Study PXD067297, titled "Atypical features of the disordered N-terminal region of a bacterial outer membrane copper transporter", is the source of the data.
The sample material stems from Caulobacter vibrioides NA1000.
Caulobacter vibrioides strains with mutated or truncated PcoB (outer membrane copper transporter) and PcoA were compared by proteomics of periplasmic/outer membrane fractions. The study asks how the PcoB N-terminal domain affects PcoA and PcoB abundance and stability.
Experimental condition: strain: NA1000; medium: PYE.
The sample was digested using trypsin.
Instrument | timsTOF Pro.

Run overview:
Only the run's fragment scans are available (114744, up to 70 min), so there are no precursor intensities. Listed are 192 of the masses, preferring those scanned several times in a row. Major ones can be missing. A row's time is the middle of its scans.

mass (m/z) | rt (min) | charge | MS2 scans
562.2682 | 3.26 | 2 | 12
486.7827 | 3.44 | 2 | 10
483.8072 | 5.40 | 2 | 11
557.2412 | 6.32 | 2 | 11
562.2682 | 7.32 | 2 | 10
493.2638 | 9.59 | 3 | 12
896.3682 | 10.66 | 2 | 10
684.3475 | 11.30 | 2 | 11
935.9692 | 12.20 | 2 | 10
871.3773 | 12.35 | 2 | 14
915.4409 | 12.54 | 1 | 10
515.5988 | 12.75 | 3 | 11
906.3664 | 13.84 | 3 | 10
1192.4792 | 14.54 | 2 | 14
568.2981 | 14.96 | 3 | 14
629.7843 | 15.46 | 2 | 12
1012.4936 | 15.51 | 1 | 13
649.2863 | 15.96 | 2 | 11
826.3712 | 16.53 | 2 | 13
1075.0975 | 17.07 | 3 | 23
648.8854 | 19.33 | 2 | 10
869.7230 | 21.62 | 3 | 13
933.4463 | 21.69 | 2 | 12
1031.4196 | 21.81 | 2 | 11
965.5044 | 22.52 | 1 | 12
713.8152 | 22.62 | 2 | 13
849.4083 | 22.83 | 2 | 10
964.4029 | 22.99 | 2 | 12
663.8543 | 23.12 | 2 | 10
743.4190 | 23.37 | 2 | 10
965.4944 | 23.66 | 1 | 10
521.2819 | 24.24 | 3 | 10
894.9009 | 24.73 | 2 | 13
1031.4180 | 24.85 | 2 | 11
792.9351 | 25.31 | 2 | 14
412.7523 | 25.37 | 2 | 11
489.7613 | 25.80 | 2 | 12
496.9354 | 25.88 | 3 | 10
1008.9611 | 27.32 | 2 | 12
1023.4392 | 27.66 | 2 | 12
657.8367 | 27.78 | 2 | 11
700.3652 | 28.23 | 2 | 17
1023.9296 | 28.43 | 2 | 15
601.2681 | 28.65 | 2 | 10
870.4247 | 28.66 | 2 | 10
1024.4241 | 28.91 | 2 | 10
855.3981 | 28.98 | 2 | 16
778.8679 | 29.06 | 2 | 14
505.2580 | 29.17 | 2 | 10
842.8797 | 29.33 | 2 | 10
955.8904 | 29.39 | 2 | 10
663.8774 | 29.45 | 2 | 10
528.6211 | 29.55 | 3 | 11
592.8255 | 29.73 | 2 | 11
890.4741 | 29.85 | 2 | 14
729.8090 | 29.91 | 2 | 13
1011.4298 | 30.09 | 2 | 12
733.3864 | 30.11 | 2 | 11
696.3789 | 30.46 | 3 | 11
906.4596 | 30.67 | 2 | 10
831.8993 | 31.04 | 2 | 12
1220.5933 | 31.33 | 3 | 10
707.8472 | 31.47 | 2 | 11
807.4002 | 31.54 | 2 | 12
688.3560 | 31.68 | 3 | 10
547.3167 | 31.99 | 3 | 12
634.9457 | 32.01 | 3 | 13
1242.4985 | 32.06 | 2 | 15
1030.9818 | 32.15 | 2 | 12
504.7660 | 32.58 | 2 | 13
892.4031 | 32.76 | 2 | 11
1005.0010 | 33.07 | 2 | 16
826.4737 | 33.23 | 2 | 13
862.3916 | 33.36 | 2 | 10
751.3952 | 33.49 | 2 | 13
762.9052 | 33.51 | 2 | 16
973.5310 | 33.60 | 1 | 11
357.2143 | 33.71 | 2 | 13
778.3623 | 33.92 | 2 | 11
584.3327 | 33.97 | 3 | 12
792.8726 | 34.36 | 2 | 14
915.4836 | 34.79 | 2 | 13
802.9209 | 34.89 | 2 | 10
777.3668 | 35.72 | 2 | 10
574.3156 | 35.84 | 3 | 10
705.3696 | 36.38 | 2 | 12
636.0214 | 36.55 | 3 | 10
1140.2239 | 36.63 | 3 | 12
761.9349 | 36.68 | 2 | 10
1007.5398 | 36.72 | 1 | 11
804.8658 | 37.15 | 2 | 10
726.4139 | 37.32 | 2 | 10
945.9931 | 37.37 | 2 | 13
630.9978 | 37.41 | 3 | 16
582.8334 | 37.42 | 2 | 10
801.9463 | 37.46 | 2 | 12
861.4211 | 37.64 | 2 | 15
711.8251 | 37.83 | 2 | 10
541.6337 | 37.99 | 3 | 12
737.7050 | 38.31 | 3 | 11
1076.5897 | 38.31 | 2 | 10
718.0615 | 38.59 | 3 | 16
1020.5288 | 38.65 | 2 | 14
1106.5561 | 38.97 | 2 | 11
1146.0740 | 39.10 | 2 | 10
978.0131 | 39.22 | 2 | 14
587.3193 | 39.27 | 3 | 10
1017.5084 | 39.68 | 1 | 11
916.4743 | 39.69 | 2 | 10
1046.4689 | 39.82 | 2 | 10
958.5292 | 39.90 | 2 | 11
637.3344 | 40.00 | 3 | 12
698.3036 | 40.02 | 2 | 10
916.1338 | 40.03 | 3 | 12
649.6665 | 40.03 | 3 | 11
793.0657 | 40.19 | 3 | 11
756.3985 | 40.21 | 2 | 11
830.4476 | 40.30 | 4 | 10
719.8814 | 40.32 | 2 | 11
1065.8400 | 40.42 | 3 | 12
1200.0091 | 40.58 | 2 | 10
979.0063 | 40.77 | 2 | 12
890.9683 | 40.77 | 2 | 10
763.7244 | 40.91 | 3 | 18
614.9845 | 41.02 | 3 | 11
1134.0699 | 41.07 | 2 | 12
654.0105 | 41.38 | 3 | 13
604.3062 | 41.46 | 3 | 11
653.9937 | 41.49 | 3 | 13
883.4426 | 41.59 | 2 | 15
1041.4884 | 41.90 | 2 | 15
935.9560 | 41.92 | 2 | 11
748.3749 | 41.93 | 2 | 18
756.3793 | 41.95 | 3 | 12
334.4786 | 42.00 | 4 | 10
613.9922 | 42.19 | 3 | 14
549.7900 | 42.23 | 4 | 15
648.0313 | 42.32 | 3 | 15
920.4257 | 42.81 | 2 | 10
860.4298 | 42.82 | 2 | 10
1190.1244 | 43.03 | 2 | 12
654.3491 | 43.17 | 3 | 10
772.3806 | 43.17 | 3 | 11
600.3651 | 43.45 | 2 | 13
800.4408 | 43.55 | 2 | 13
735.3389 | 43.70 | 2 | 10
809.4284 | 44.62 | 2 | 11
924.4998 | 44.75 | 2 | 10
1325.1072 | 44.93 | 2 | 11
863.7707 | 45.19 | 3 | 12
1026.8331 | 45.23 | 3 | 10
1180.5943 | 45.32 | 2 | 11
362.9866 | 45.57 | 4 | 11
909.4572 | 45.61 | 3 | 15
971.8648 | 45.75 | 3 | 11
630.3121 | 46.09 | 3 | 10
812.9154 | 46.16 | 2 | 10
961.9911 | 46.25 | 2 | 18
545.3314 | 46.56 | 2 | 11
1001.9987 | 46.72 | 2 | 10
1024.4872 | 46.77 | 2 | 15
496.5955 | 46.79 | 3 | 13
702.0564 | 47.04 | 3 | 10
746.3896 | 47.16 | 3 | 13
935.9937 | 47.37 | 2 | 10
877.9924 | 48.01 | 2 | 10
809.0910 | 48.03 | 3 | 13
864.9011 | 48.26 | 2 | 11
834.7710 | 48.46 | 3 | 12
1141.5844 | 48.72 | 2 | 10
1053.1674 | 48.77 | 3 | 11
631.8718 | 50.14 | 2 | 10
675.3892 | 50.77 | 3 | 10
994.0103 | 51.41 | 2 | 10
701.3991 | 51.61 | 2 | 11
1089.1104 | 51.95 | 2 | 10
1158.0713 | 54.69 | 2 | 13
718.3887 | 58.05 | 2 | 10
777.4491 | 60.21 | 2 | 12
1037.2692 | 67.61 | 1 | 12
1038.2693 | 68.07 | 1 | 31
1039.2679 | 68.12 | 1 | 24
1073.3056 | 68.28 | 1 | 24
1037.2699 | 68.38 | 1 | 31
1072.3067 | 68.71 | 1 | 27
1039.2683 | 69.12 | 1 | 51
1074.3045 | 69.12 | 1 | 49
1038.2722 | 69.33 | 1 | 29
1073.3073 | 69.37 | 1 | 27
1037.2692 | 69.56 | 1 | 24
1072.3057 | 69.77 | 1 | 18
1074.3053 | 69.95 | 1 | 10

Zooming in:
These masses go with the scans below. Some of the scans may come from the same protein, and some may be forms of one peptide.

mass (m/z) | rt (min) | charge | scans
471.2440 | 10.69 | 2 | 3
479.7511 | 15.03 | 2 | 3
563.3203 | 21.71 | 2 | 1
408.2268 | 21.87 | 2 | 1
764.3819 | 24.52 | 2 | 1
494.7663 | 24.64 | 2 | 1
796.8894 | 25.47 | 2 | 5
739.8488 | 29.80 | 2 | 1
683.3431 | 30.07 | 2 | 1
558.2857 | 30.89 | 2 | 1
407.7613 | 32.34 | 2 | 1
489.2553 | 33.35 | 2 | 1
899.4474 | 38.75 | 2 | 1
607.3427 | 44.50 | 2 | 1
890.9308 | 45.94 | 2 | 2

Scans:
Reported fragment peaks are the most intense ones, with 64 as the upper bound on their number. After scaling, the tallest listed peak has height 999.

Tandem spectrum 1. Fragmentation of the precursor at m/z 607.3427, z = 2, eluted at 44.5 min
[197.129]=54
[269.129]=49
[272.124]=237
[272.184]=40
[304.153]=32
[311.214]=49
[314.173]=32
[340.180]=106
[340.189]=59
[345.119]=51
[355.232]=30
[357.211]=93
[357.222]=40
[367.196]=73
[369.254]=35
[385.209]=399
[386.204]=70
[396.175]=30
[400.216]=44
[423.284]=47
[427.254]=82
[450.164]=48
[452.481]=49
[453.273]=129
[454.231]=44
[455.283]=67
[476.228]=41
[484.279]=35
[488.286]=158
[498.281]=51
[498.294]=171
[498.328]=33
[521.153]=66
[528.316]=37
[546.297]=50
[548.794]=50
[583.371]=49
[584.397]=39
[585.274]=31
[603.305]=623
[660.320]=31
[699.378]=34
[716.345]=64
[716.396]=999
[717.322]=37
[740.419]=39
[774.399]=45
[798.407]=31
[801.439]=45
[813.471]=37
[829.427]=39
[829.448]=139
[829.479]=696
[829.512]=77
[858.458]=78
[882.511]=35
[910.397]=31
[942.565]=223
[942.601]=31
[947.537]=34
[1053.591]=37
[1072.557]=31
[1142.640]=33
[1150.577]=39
Peaks accounted for: 488.286 [y4], 716.396 [y6 +ID], 829.479 [y7 +L], 942.565 [y8 +I], 1142.640 [y10 +AE], 272.124 [b3 +AAE], 385.209 [b4 +I], 498.294 [b5 +L], 400.216 [y3-NH3], 1053.591 [y9-H2O], 367.196 [b4-H2O], 357.211 [a4], 314.173 [int AEI], 427.254 [int AEIL]
Ranking:
  AAEILIDALER: 99%

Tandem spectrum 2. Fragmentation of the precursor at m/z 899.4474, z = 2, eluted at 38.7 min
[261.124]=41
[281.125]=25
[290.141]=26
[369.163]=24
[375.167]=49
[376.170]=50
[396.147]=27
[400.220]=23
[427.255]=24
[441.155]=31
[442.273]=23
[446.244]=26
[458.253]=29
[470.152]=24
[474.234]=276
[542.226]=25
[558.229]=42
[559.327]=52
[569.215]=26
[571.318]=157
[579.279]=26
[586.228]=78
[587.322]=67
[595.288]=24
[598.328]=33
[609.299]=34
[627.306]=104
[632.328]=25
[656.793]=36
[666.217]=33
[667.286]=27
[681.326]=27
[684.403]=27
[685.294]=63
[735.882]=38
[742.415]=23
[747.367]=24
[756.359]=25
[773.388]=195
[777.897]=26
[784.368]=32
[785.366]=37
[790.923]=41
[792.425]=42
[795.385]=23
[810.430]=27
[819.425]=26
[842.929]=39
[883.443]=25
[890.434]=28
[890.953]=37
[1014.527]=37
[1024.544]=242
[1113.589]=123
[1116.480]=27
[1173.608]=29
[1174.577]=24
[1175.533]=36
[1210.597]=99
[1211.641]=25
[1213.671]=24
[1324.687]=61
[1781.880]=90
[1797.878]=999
Peaks accounted for: 290.141 [y2 +DR], 571.318 [y5 +PLA], 684.403 [y6 +I], 1014.527 [y9 +TND], 1113.589 [y10 +V], 790.923 [y15²⁺], 819.425 [y16²⁺ +G], 586.228 [b6], 685.294 [b7 +V], 784.368 [b8 +V], 598.328 [y11-NH3²⁺], 810.430 [y16-H2O²⁺], 667.286 [b7-H2O], 558.229 [a6], 890.434 [p-H2O²⁺], 1797.878 [p]
Ranking:
  C[+57.0215]GPGDVVVTNDIPLADR: 99%
Likely interfering peptide: IM[+15.9949]NVIGEPIDEQGPIR (2+, m/z 898.96): 261.124 [b2], 375.167 [b3], 442.273 [y4], 474.234 [b4], 587.322 [b5], 773.388 [b7], 1024.544 [y9], 1210.597 [y11]

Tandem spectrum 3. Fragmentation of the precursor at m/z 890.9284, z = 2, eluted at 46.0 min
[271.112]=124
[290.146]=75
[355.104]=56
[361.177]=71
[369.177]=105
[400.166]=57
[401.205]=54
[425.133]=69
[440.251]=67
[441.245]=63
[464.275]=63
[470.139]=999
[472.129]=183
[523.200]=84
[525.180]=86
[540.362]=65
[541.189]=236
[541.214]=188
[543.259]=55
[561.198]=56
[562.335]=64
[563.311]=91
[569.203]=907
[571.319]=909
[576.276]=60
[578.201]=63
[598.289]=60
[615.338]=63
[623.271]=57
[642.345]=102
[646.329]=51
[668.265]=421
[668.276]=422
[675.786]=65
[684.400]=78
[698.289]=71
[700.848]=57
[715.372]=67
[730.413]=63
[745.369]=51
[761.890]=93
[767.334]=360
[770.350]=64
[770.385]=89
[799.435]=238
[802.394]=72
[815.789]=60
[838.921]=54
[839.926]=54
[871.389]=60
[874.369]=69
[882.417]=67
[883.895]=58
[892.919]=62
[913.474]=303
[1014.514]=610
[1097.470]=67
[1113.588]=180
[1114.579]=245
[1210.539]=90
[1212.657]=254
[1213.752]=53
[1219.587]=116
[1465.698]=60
Compared with scan 2, the neutral mass is about 17.04 Da lighter. Recurring here: that scan's y2, y5, y6, y9 and y10. Moved by the same mass: that scan's b6 to 569.203, b8 to 767.334.
Peaks accounted for: 290.146 [y2 +DR], 361.177 [y3 +A], 571.319 [y5 +PL], 684.400 [y6 +I], 799.435 [y7 +D], 913.474 [y8 +N], 1014.514 [y9 +T], 1113.588 [y10 +V], 1212.657 [y11 +V], 355.104 [b4], 470.139 [b5 +D], 569.203 [b6 +V], 668.276 [b7 +V], 767.334 [b8 +V], 1097.470 [b11 +TND], 1210.539 [b12 +I], 882.417 [p-NH3²⁺], 369.177 [int PGDV]
Ranking:
  C[+39.9949]GPGDVVVTNDIPLADR: 70%
  none of these: 30%

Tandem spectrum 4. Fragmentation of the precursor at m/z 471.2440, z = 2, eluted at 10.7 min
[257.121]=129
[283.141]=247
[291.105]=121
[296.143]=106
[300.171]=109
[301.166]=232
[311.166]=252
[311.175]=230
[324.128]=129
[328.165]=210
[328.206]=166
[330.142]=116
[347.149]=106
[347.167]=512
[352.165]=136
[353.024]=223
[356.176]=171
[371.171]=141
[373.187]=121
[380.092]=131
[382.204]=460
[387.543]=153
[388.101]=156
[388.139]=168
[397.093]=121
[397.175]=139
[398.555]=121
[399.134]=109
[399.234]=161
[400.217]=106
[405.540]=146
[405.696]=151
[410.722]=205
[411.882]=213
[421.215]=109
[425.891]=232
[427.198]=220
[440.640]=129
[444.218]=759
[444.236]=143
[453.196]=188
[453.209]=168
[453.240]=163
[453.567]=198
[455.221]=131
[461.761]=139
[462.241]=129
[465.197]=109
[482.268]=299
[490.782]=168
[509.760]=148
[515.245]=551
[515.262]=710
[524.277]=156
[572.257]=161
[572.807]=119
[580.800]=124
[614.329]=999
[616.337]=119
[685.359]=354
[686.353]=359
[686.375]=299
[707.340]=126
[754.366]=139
Peaks accounted for: 347.167 [y3 +N[+0.9840]GR], 444.218 [y4 +P], 515.262 [y5 +A], 614.329 [y6 +V], 685.359 [y7 +A], 257.121 [b4], 328.165 [b5 +A], 330.142 [y3-NH3], 427.198 [y4-NH3], 462.241 [p-H2O²⁺]
Ranking:
  AGGAAVAPN[+0.9840]GR: 80%
  none of these: 20%

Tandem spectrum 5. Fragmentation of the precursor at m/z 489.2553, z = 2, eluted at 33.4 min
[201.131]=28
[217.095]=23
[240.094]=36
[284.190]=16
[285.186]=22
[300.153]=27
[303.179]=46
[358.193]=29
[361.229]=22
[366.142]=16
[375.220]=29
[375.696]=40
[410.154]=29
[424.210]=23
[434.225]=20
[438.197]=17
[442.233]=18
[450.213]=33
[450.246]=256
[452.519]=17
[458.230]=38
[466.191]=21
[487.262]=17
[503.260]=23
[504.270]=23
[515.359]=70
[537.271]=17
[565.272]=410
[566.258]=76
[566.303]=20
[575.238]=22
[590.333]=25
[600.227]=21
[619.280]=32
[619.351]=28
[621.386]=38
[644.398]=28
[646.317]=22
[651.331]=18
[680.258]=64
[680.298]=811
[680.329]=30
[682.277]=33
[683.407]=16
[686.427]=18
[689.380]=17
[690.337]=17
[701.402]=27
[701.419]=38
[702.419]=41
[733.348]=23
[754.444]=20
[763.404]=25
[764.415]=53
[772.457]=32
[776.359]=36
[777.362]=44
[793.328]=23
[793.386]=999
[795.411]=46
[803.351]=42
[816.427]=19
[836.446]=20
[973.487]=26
Peaks accounted for: 303.179 [y2 +QR], 450.246 [y3 +F], 565.272 [y4 +D], 680.298 [y5 +D], 793.386 [y6 +L], 776.359 [y6-NH3]
Ranking:
  ALLDDFQR: 99%

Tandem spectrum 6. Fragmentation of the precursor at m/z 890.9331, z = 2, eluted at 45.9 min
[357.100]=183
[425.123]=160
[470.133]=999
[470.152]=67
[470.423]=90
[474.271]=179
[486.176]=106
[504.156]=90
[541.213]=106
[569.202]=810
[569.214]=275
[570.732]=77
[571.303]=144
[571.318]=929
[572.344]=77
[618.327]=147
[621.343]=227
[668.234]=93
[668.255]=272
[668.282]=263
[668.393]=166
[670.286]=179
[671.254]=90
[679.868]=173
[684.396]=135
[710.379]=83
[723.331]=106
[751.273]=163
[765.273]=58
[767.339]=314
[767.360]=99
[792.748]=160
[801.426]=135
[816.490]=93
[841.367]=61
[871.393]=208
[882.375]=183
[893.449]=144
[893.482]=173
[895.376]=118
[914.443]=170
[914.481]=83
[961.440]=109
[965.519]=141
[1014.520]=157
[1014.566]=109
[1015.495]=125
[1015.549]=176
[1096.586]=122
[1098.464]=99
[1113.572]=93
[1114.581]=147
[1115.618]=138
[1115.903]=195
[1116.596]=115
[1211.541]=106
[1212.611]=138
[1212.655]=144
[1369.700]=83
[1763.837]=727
Peaks accounted for: 474.271 [y4], 571.318 [y5 +P], 684.396 [y6 +I], 1014.520 [y9 +TND], 1212.655 [y11 +VV], 470.133 [b5], 569.202 [b6 +V], 767.339 [b8 +VV]
Ranking:
  C[+39.9949]GPGDVVVTNDIPLADR: 35%
  none of these: 65%

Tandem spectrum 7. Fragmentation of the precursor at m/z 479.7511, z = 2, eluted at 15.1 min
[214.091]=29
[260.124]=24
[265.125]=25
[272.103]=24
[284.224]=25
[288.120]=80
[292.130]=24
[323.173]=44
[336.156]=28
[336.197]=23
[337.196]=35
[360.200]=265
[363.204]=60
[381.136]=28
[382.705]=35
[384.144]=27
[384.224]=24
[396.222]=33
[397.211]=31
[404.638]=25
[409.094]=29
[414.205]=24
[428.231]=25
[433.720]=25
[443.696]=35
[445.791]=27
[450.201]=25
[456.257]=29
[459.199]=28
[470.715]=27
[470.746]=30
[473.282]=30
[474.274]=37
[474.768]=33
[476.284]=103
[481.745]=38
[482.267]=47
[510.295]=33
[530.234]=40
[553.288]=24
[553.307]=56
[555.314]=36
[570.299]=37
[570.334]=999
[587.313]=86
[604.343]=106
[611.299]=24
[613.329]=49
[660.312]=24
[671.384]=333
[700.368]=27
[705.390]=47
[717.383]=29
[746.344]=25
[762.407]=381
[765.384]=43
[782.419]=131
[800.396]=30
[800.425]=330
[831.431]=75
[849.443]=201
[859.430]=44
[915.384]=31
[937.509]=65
Peaks accounted for: 360.200 [y3 +GQR], 473.282 [y4 +L], 570.334 [y5 +P], 671.384 [y6 +T], 336.197 [y6²⁺], 800.425 [y7 +E], 288.120 [b3 +SAE], 456.257 [y4-NH3], 553.307 [y5-NH3], 782.419 [y7-H2O], 260.124 [a3], 470.746 [p-H2O²⁺], 396.222 [int PLGQ]
Ranking:
  SAETPLGQR: 99%

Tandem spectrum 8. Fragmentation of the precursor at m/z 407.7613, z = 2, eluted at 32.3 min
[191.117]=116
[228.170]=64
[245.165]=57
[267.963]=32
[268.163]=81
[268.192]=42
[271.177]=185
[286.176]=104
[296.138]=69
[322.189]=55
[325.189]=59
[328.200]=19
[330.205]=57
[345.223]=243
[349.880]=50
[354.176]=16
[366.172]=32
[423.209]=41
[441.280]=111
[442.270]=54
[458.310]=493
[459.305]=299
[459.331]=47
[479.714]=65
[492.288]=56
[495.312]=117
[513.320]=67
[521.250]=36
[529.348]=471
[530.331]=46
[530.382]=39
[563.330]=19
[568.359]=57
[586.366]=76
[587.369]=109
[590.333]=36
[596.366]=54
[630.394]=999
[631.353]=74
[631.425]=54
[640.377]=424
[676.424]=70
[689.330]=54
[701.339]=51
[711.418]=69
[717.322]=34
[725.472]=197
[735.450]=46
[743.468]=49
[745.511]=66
Peaks accounted for: 345.223 [y3 +GLR], 458.310 [y4 +L], 529.348 [y5 +A], 630.394 [y6 +T], 743.468 [y7 +L], 286.176 [b3 +ALT], 271.177 [y2-NH3], 328.200 [y3-NH3], 441.280 [y4-NH3], 725.472 [y7-H2O], 268.163 [b3-H2O]
Ranking:
  ALTALGLR: 99%

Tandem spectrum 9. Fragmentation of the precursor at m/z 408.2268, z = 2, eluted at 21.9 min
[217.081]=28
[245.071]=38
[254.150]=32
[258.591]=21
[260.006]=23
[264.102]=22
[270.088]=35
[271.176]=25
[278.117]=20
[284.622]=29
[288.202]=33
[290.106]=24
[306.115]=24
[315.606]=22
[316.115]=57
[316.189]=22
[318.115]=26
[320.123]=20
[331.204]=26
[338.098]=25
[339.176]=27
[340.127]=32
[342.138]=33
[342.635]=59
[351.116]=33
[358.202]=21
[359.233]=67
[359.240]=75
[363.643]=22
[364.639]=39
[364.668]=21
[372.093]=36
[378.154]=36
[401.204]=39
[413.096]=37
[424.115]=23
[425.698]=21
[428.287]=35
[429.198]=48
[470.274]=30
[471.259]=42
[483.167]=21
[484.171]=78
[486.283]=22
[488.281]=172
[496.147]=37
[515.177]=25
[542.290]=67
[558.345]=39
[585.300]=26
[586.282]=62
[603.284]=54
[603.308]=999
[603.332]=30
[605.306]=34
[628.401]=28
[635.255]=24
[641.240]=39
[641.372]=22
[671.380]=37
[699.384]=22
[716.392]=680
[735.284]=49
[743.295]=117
Peaks accounted for: no ion series assigned
Ranking: not identified

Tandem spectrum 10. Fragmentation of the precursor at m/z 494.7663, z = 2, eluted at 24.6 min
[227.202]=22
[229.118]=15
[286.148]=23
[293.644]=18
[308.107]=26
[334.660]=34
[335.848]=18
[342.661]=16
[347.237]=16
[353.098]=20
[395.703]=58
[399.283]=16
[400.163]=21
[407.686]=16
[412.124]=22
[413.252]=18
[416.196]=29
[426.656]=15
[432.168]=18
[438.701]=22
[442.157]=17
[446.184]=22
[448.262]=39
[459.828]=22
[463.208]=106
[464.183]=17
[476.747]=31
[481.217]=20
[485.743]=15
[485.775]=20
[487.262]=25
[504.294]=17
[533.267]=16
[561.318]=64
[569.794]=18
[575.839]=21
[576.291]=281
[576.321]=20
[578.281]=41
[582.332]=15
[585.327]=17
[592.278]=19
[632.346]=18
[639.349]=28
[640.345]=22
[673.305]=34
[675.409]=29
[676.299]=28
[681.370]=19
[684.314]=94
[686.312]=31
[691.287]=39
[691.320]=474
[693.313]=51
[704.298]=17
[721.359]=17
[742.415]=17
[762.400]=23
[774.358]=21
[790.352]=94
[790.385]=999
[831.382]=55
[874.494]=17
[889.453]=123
Peaks accounted for: 463.208 [y3 +C[+57.0215]QR], 576.291 [y4 +L], 691.320 [y5 +D], 790.385 [y6 +V], 395.703 [y6²⁺], 889.453 [y7 +V], 286.148 [y2-NH3], 446.184 [y3-NH3], 673.305 [y5-H2O], 229.118 [int DL]
Ranking:
  VVVDLC[+57.0215]QR: 99%

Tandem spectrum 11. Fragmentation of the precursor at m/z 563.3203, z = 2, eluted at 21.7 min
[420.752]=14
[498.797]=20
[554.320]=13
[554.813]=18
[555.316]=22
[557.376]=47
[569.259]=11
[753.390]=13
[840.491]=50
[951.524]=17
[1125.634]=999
Peaks accounted for: 557.376 [y5], 840.491 [y8 +PAD], 420.752 [y8²⁺], 498.797 [y9²⁺ +R], 569.259 [b5], 753.390 [b7 +LA], 951.524 [b9 +VV], 554.320 [p-H2O²⁺], 554.813 [p-NH3²⁺], 1125.634 [p], 555.316 [p-NH3²⁺+i]
Ranking:
  ERPADLAVVR: 99%

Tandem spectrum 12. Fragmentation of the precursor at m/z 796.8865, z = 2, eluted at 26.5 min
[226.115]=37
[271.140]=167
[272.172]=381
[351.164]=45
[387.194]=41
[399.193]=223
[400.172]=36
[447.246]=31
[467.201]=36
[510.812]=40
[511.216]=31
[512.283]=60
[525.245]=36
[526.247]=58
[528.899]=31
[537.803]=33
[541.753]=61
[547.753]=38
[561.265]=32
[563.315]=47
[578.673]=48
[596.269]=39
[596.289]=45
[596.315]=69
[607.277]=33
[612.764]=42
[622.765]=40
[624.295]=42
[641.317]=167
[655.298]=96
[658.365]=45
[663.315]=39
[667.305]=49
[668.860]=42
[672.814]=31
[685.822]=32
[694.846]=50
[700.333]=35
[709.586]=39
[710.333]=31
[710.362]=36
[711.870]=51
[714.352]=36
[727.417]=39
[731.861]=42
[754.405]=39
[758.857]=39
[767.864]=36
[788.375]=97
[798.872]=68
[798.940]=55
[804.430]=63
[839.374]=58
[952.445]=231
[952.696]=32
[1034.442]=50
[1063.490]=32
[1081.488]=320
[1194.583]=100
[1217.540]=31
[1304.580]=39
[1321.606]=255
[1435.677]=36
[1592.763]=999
Peaks accounted for: 272.172 [y2 +PR], 387.194 [y3 +D], 710.333 [y6 +DAH], 839.374 [y7 +E], 952.445 [y8 +I], 1081.488 [y9 +E], 1194.583 [y10 +L], 271.140 [b3 +NGV], 399.193 [b4 +Q], 512.283 [b5 +L], 641.317 [b6 +E], 754.405 [b7 +I], 1321.606 [b12], 1063.490 [y9-H2O], 624.295 [b6-NH3], 1304.580 [b12-NH3], 788.375 [p-NH3²⁺], 1592.763 [p]
Ranking:
  NGVQLEIEDAHDPR: 99%

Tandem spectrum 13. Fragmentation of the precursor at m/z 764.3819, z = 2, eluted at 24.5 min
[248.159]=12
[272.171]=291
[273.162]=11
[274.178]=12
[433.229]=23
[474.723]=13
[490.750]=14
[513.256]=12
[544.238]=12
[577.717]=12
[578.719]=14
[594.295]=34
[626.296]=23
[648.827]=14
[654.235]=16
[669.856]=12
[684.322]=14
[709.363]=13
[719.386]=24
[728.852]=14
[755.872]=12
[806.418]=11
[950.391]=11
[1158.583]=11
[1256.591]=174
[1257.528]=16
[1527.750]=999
Peaks accounted for: 272.171 [y2 +PR], 709.363 [y6], 433.229 [y7²⁺ +R], 490.750 [y8²⁺ +D], 1256.591 [b11], 594.295 [y5-H2O], 755.872 [p-NH3²⁺], 1527.750 [p]
Ranking:
  GLFTEDRPQPDPR: 90%

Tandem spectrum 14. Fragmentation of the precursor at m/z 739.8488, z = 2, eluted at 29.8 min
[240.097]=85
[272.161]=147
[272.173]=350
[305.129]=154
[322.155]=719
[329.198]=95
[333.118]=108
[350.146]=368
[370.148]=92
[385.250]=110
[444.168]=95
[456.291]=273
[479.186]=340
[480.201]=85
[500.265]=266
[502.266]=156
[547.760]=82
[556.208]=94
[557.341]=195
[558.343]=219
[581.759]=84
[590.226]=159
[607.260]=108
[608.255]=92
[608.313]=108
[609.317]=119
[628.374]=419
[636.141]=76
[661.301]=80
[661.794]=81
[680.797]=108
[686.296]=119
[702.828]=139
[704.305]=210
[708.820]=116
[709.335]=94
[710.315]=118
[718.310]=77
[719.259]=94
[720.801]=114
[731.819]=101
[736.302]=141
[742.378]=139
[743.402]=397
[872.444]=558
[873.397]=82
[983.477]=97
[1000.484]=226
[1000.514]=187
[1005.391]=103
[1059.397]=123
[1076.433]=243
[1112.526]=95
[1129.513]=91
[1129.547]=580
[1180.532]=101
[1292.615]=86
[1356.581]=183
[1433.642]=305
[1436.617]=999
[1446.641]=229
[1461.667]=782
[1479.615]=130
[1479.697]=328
Peaks accounted for: 272.173 [y2 +PR], 385.250 [y3 +L], 456.291 [y4 +A], 557.341 [y5 +T], 628.374 [y6 +A], 743.402 [y7 +D], 872.444 [y8 +E], 1000.514 [y9 +Q], 1129.547 [y10 +E], 1292.615 [y11 +Y], 350.146 [b2 +WY], 479.186 [b3 +E], 607.260 [b4 +Q], 736.302 [b5 +E], 983.477 [y9-NH3], 1112.526 [y10-NH3], 590.226 [b4-NH3], 719.259 [b5-NH3], 1005.391 [b8-H2O], 1076.433 [b9-H2O], 322.155 [a2]
Ranking:
  WYEQEDATALPR: 99%

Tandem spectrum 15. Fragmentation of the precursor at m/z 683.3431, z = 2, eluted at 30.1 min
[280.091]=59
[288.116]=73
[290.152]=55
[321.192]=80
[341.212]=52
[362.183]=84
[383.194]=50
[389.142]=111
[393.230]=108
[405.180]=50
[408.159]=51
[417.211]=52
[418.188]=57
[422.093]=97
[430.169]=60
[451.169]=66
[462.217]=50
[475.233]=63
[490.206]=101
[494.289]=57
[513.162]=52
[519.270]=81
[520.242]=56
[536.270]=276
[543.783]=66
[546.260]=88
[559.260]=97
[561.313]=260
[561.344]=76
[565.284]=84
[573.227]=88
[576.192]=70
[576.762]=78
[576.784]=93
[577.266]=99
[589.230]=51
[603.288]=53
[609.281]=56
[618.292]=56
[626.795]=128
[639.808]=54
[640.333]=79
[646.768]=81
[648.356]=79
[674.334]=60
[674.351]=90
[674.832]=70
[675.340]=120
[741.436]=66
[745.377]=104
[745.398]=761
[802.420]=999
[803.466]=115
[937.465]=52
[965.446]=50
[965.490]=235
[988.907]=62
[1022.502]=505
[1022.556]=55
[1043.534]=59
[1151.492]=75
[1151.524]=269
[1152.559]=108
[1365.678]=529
Peaks accounted for: 393.230 [y3 +AFR], 561.313 [y5 +PA], 648.356 [y6 +S], 745.398 [y7 +P], 802.420 [y8 +G], 965.490 [y9 +Y], 1022.502 [y10 +G], 626.795 [y12²⁺ +TE], 618.292 [y12-NH3²⁺], 383.194 [b4-H2O], 546.260 [b5-H2O], 603.288 [b6-H2O], 674.334 [p-H2O²⁺], 674.832 [p-NH3²⁺], 1365.678 [p], 288.116 [int TEG], 290.152 [int AAF], 405.180 [int YGPS]
Ranking:
  LTEGYGPSPAAFR: 99%

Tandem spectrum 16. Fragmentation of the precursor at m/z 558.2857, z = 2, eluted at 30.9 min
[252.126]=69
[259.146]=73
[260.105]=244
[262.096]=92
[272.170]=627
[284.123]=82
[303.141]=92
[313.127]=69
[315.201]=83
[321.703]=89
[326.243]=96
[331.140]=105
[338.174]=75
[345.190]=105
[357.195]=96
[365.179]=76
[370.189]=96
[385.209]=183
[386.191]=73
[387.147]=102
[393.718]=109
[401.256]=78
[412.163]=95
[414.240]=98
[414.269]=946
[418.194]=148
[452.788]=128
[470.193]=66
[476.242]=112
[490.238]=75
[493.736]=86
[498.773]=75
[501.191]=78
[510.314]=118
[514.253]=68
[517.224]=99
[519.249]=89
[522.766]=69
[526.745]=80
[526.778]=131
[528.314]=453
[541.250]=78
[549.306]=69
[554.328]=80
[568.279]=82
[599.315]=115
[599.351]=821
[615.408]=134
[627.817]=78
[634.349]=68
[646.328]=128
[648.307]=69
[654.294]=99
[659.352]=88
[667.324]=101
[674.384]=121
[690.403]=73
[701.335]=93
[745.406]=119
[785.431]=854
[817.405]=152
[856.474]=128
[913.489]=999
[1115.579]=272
Peaks accounted for: 414.269 [y4], 528.314 [y5 +N], 599.351 [y6 +A], 785.431 [y7 +W], 856.474 [y8 +A], 913.489 [y9 +G], 522.766 [y10²⁺ +M], 260.105 [b3 +AMG], 331.140 [b4 +A], 517.224 [b5 +W], 514.253 [y10-NH3²⁺], 313.127 [b4-H2O]
Ranking:
  AMGAWANPGLK: 99%

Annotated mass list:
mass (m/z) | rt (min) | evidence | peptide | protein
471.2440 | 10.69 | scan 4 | AGGAAVAPN[+0.9840]GR (uncertain) | CCNA_01273, if the peptide is right
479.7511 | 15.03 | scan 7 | SAETPLGQR | recJ
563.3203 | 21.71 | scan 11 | ERPADLAVVR | recJ
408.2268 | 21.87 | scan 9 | not assigned | -
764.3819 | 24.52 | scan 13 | GLFTEDRPQPDPR | recJ
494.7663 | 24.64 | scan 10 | VVVDLC[+57.0215]QR | ilvD
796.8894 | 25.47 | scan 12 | NGVQLEIEDAHDPR | recJ
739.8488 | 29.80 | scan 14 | WYEQEDATALPR | ilvD
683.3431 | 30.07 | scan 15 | LTEGYGPSPAAFR | recJ
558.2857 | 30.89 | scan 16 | AMGAWANPGLK | recJ
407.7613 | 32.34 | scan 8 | ALTALGLR | recJ
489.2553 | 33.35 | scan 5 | ALLDDFQR | recJ
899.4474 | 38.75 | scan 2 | C[+57.0215]GPGDVVVTNDIPLADR | CCNA_01273
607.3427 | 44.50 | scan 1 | AAEILIDALER | recJ
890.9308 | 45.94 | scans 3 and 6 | C[+39.9949]GPGDVVVTNDIPLADR (uncertain) | CCNA_01273, if the peptide is right

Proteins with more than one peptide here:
- Scans 1, 5, 7, 8, 11, 12, 13, 15 and 16: 9 peptides of Single-stranded-DNA-specific exonuclease RecJ (recJ, A0A0H3C6L4). These scans cover residues 28-37, 87-97, 137-149, 236-248, 271-289, 500-507, 557-565 and 588-601 of its 606 residues.
- Scans 10 and 14: 2 peptides of Dihydroxy-acid dehydratase (ilvD, B8H367). These scans cover residues 238-257 of its 617 residues.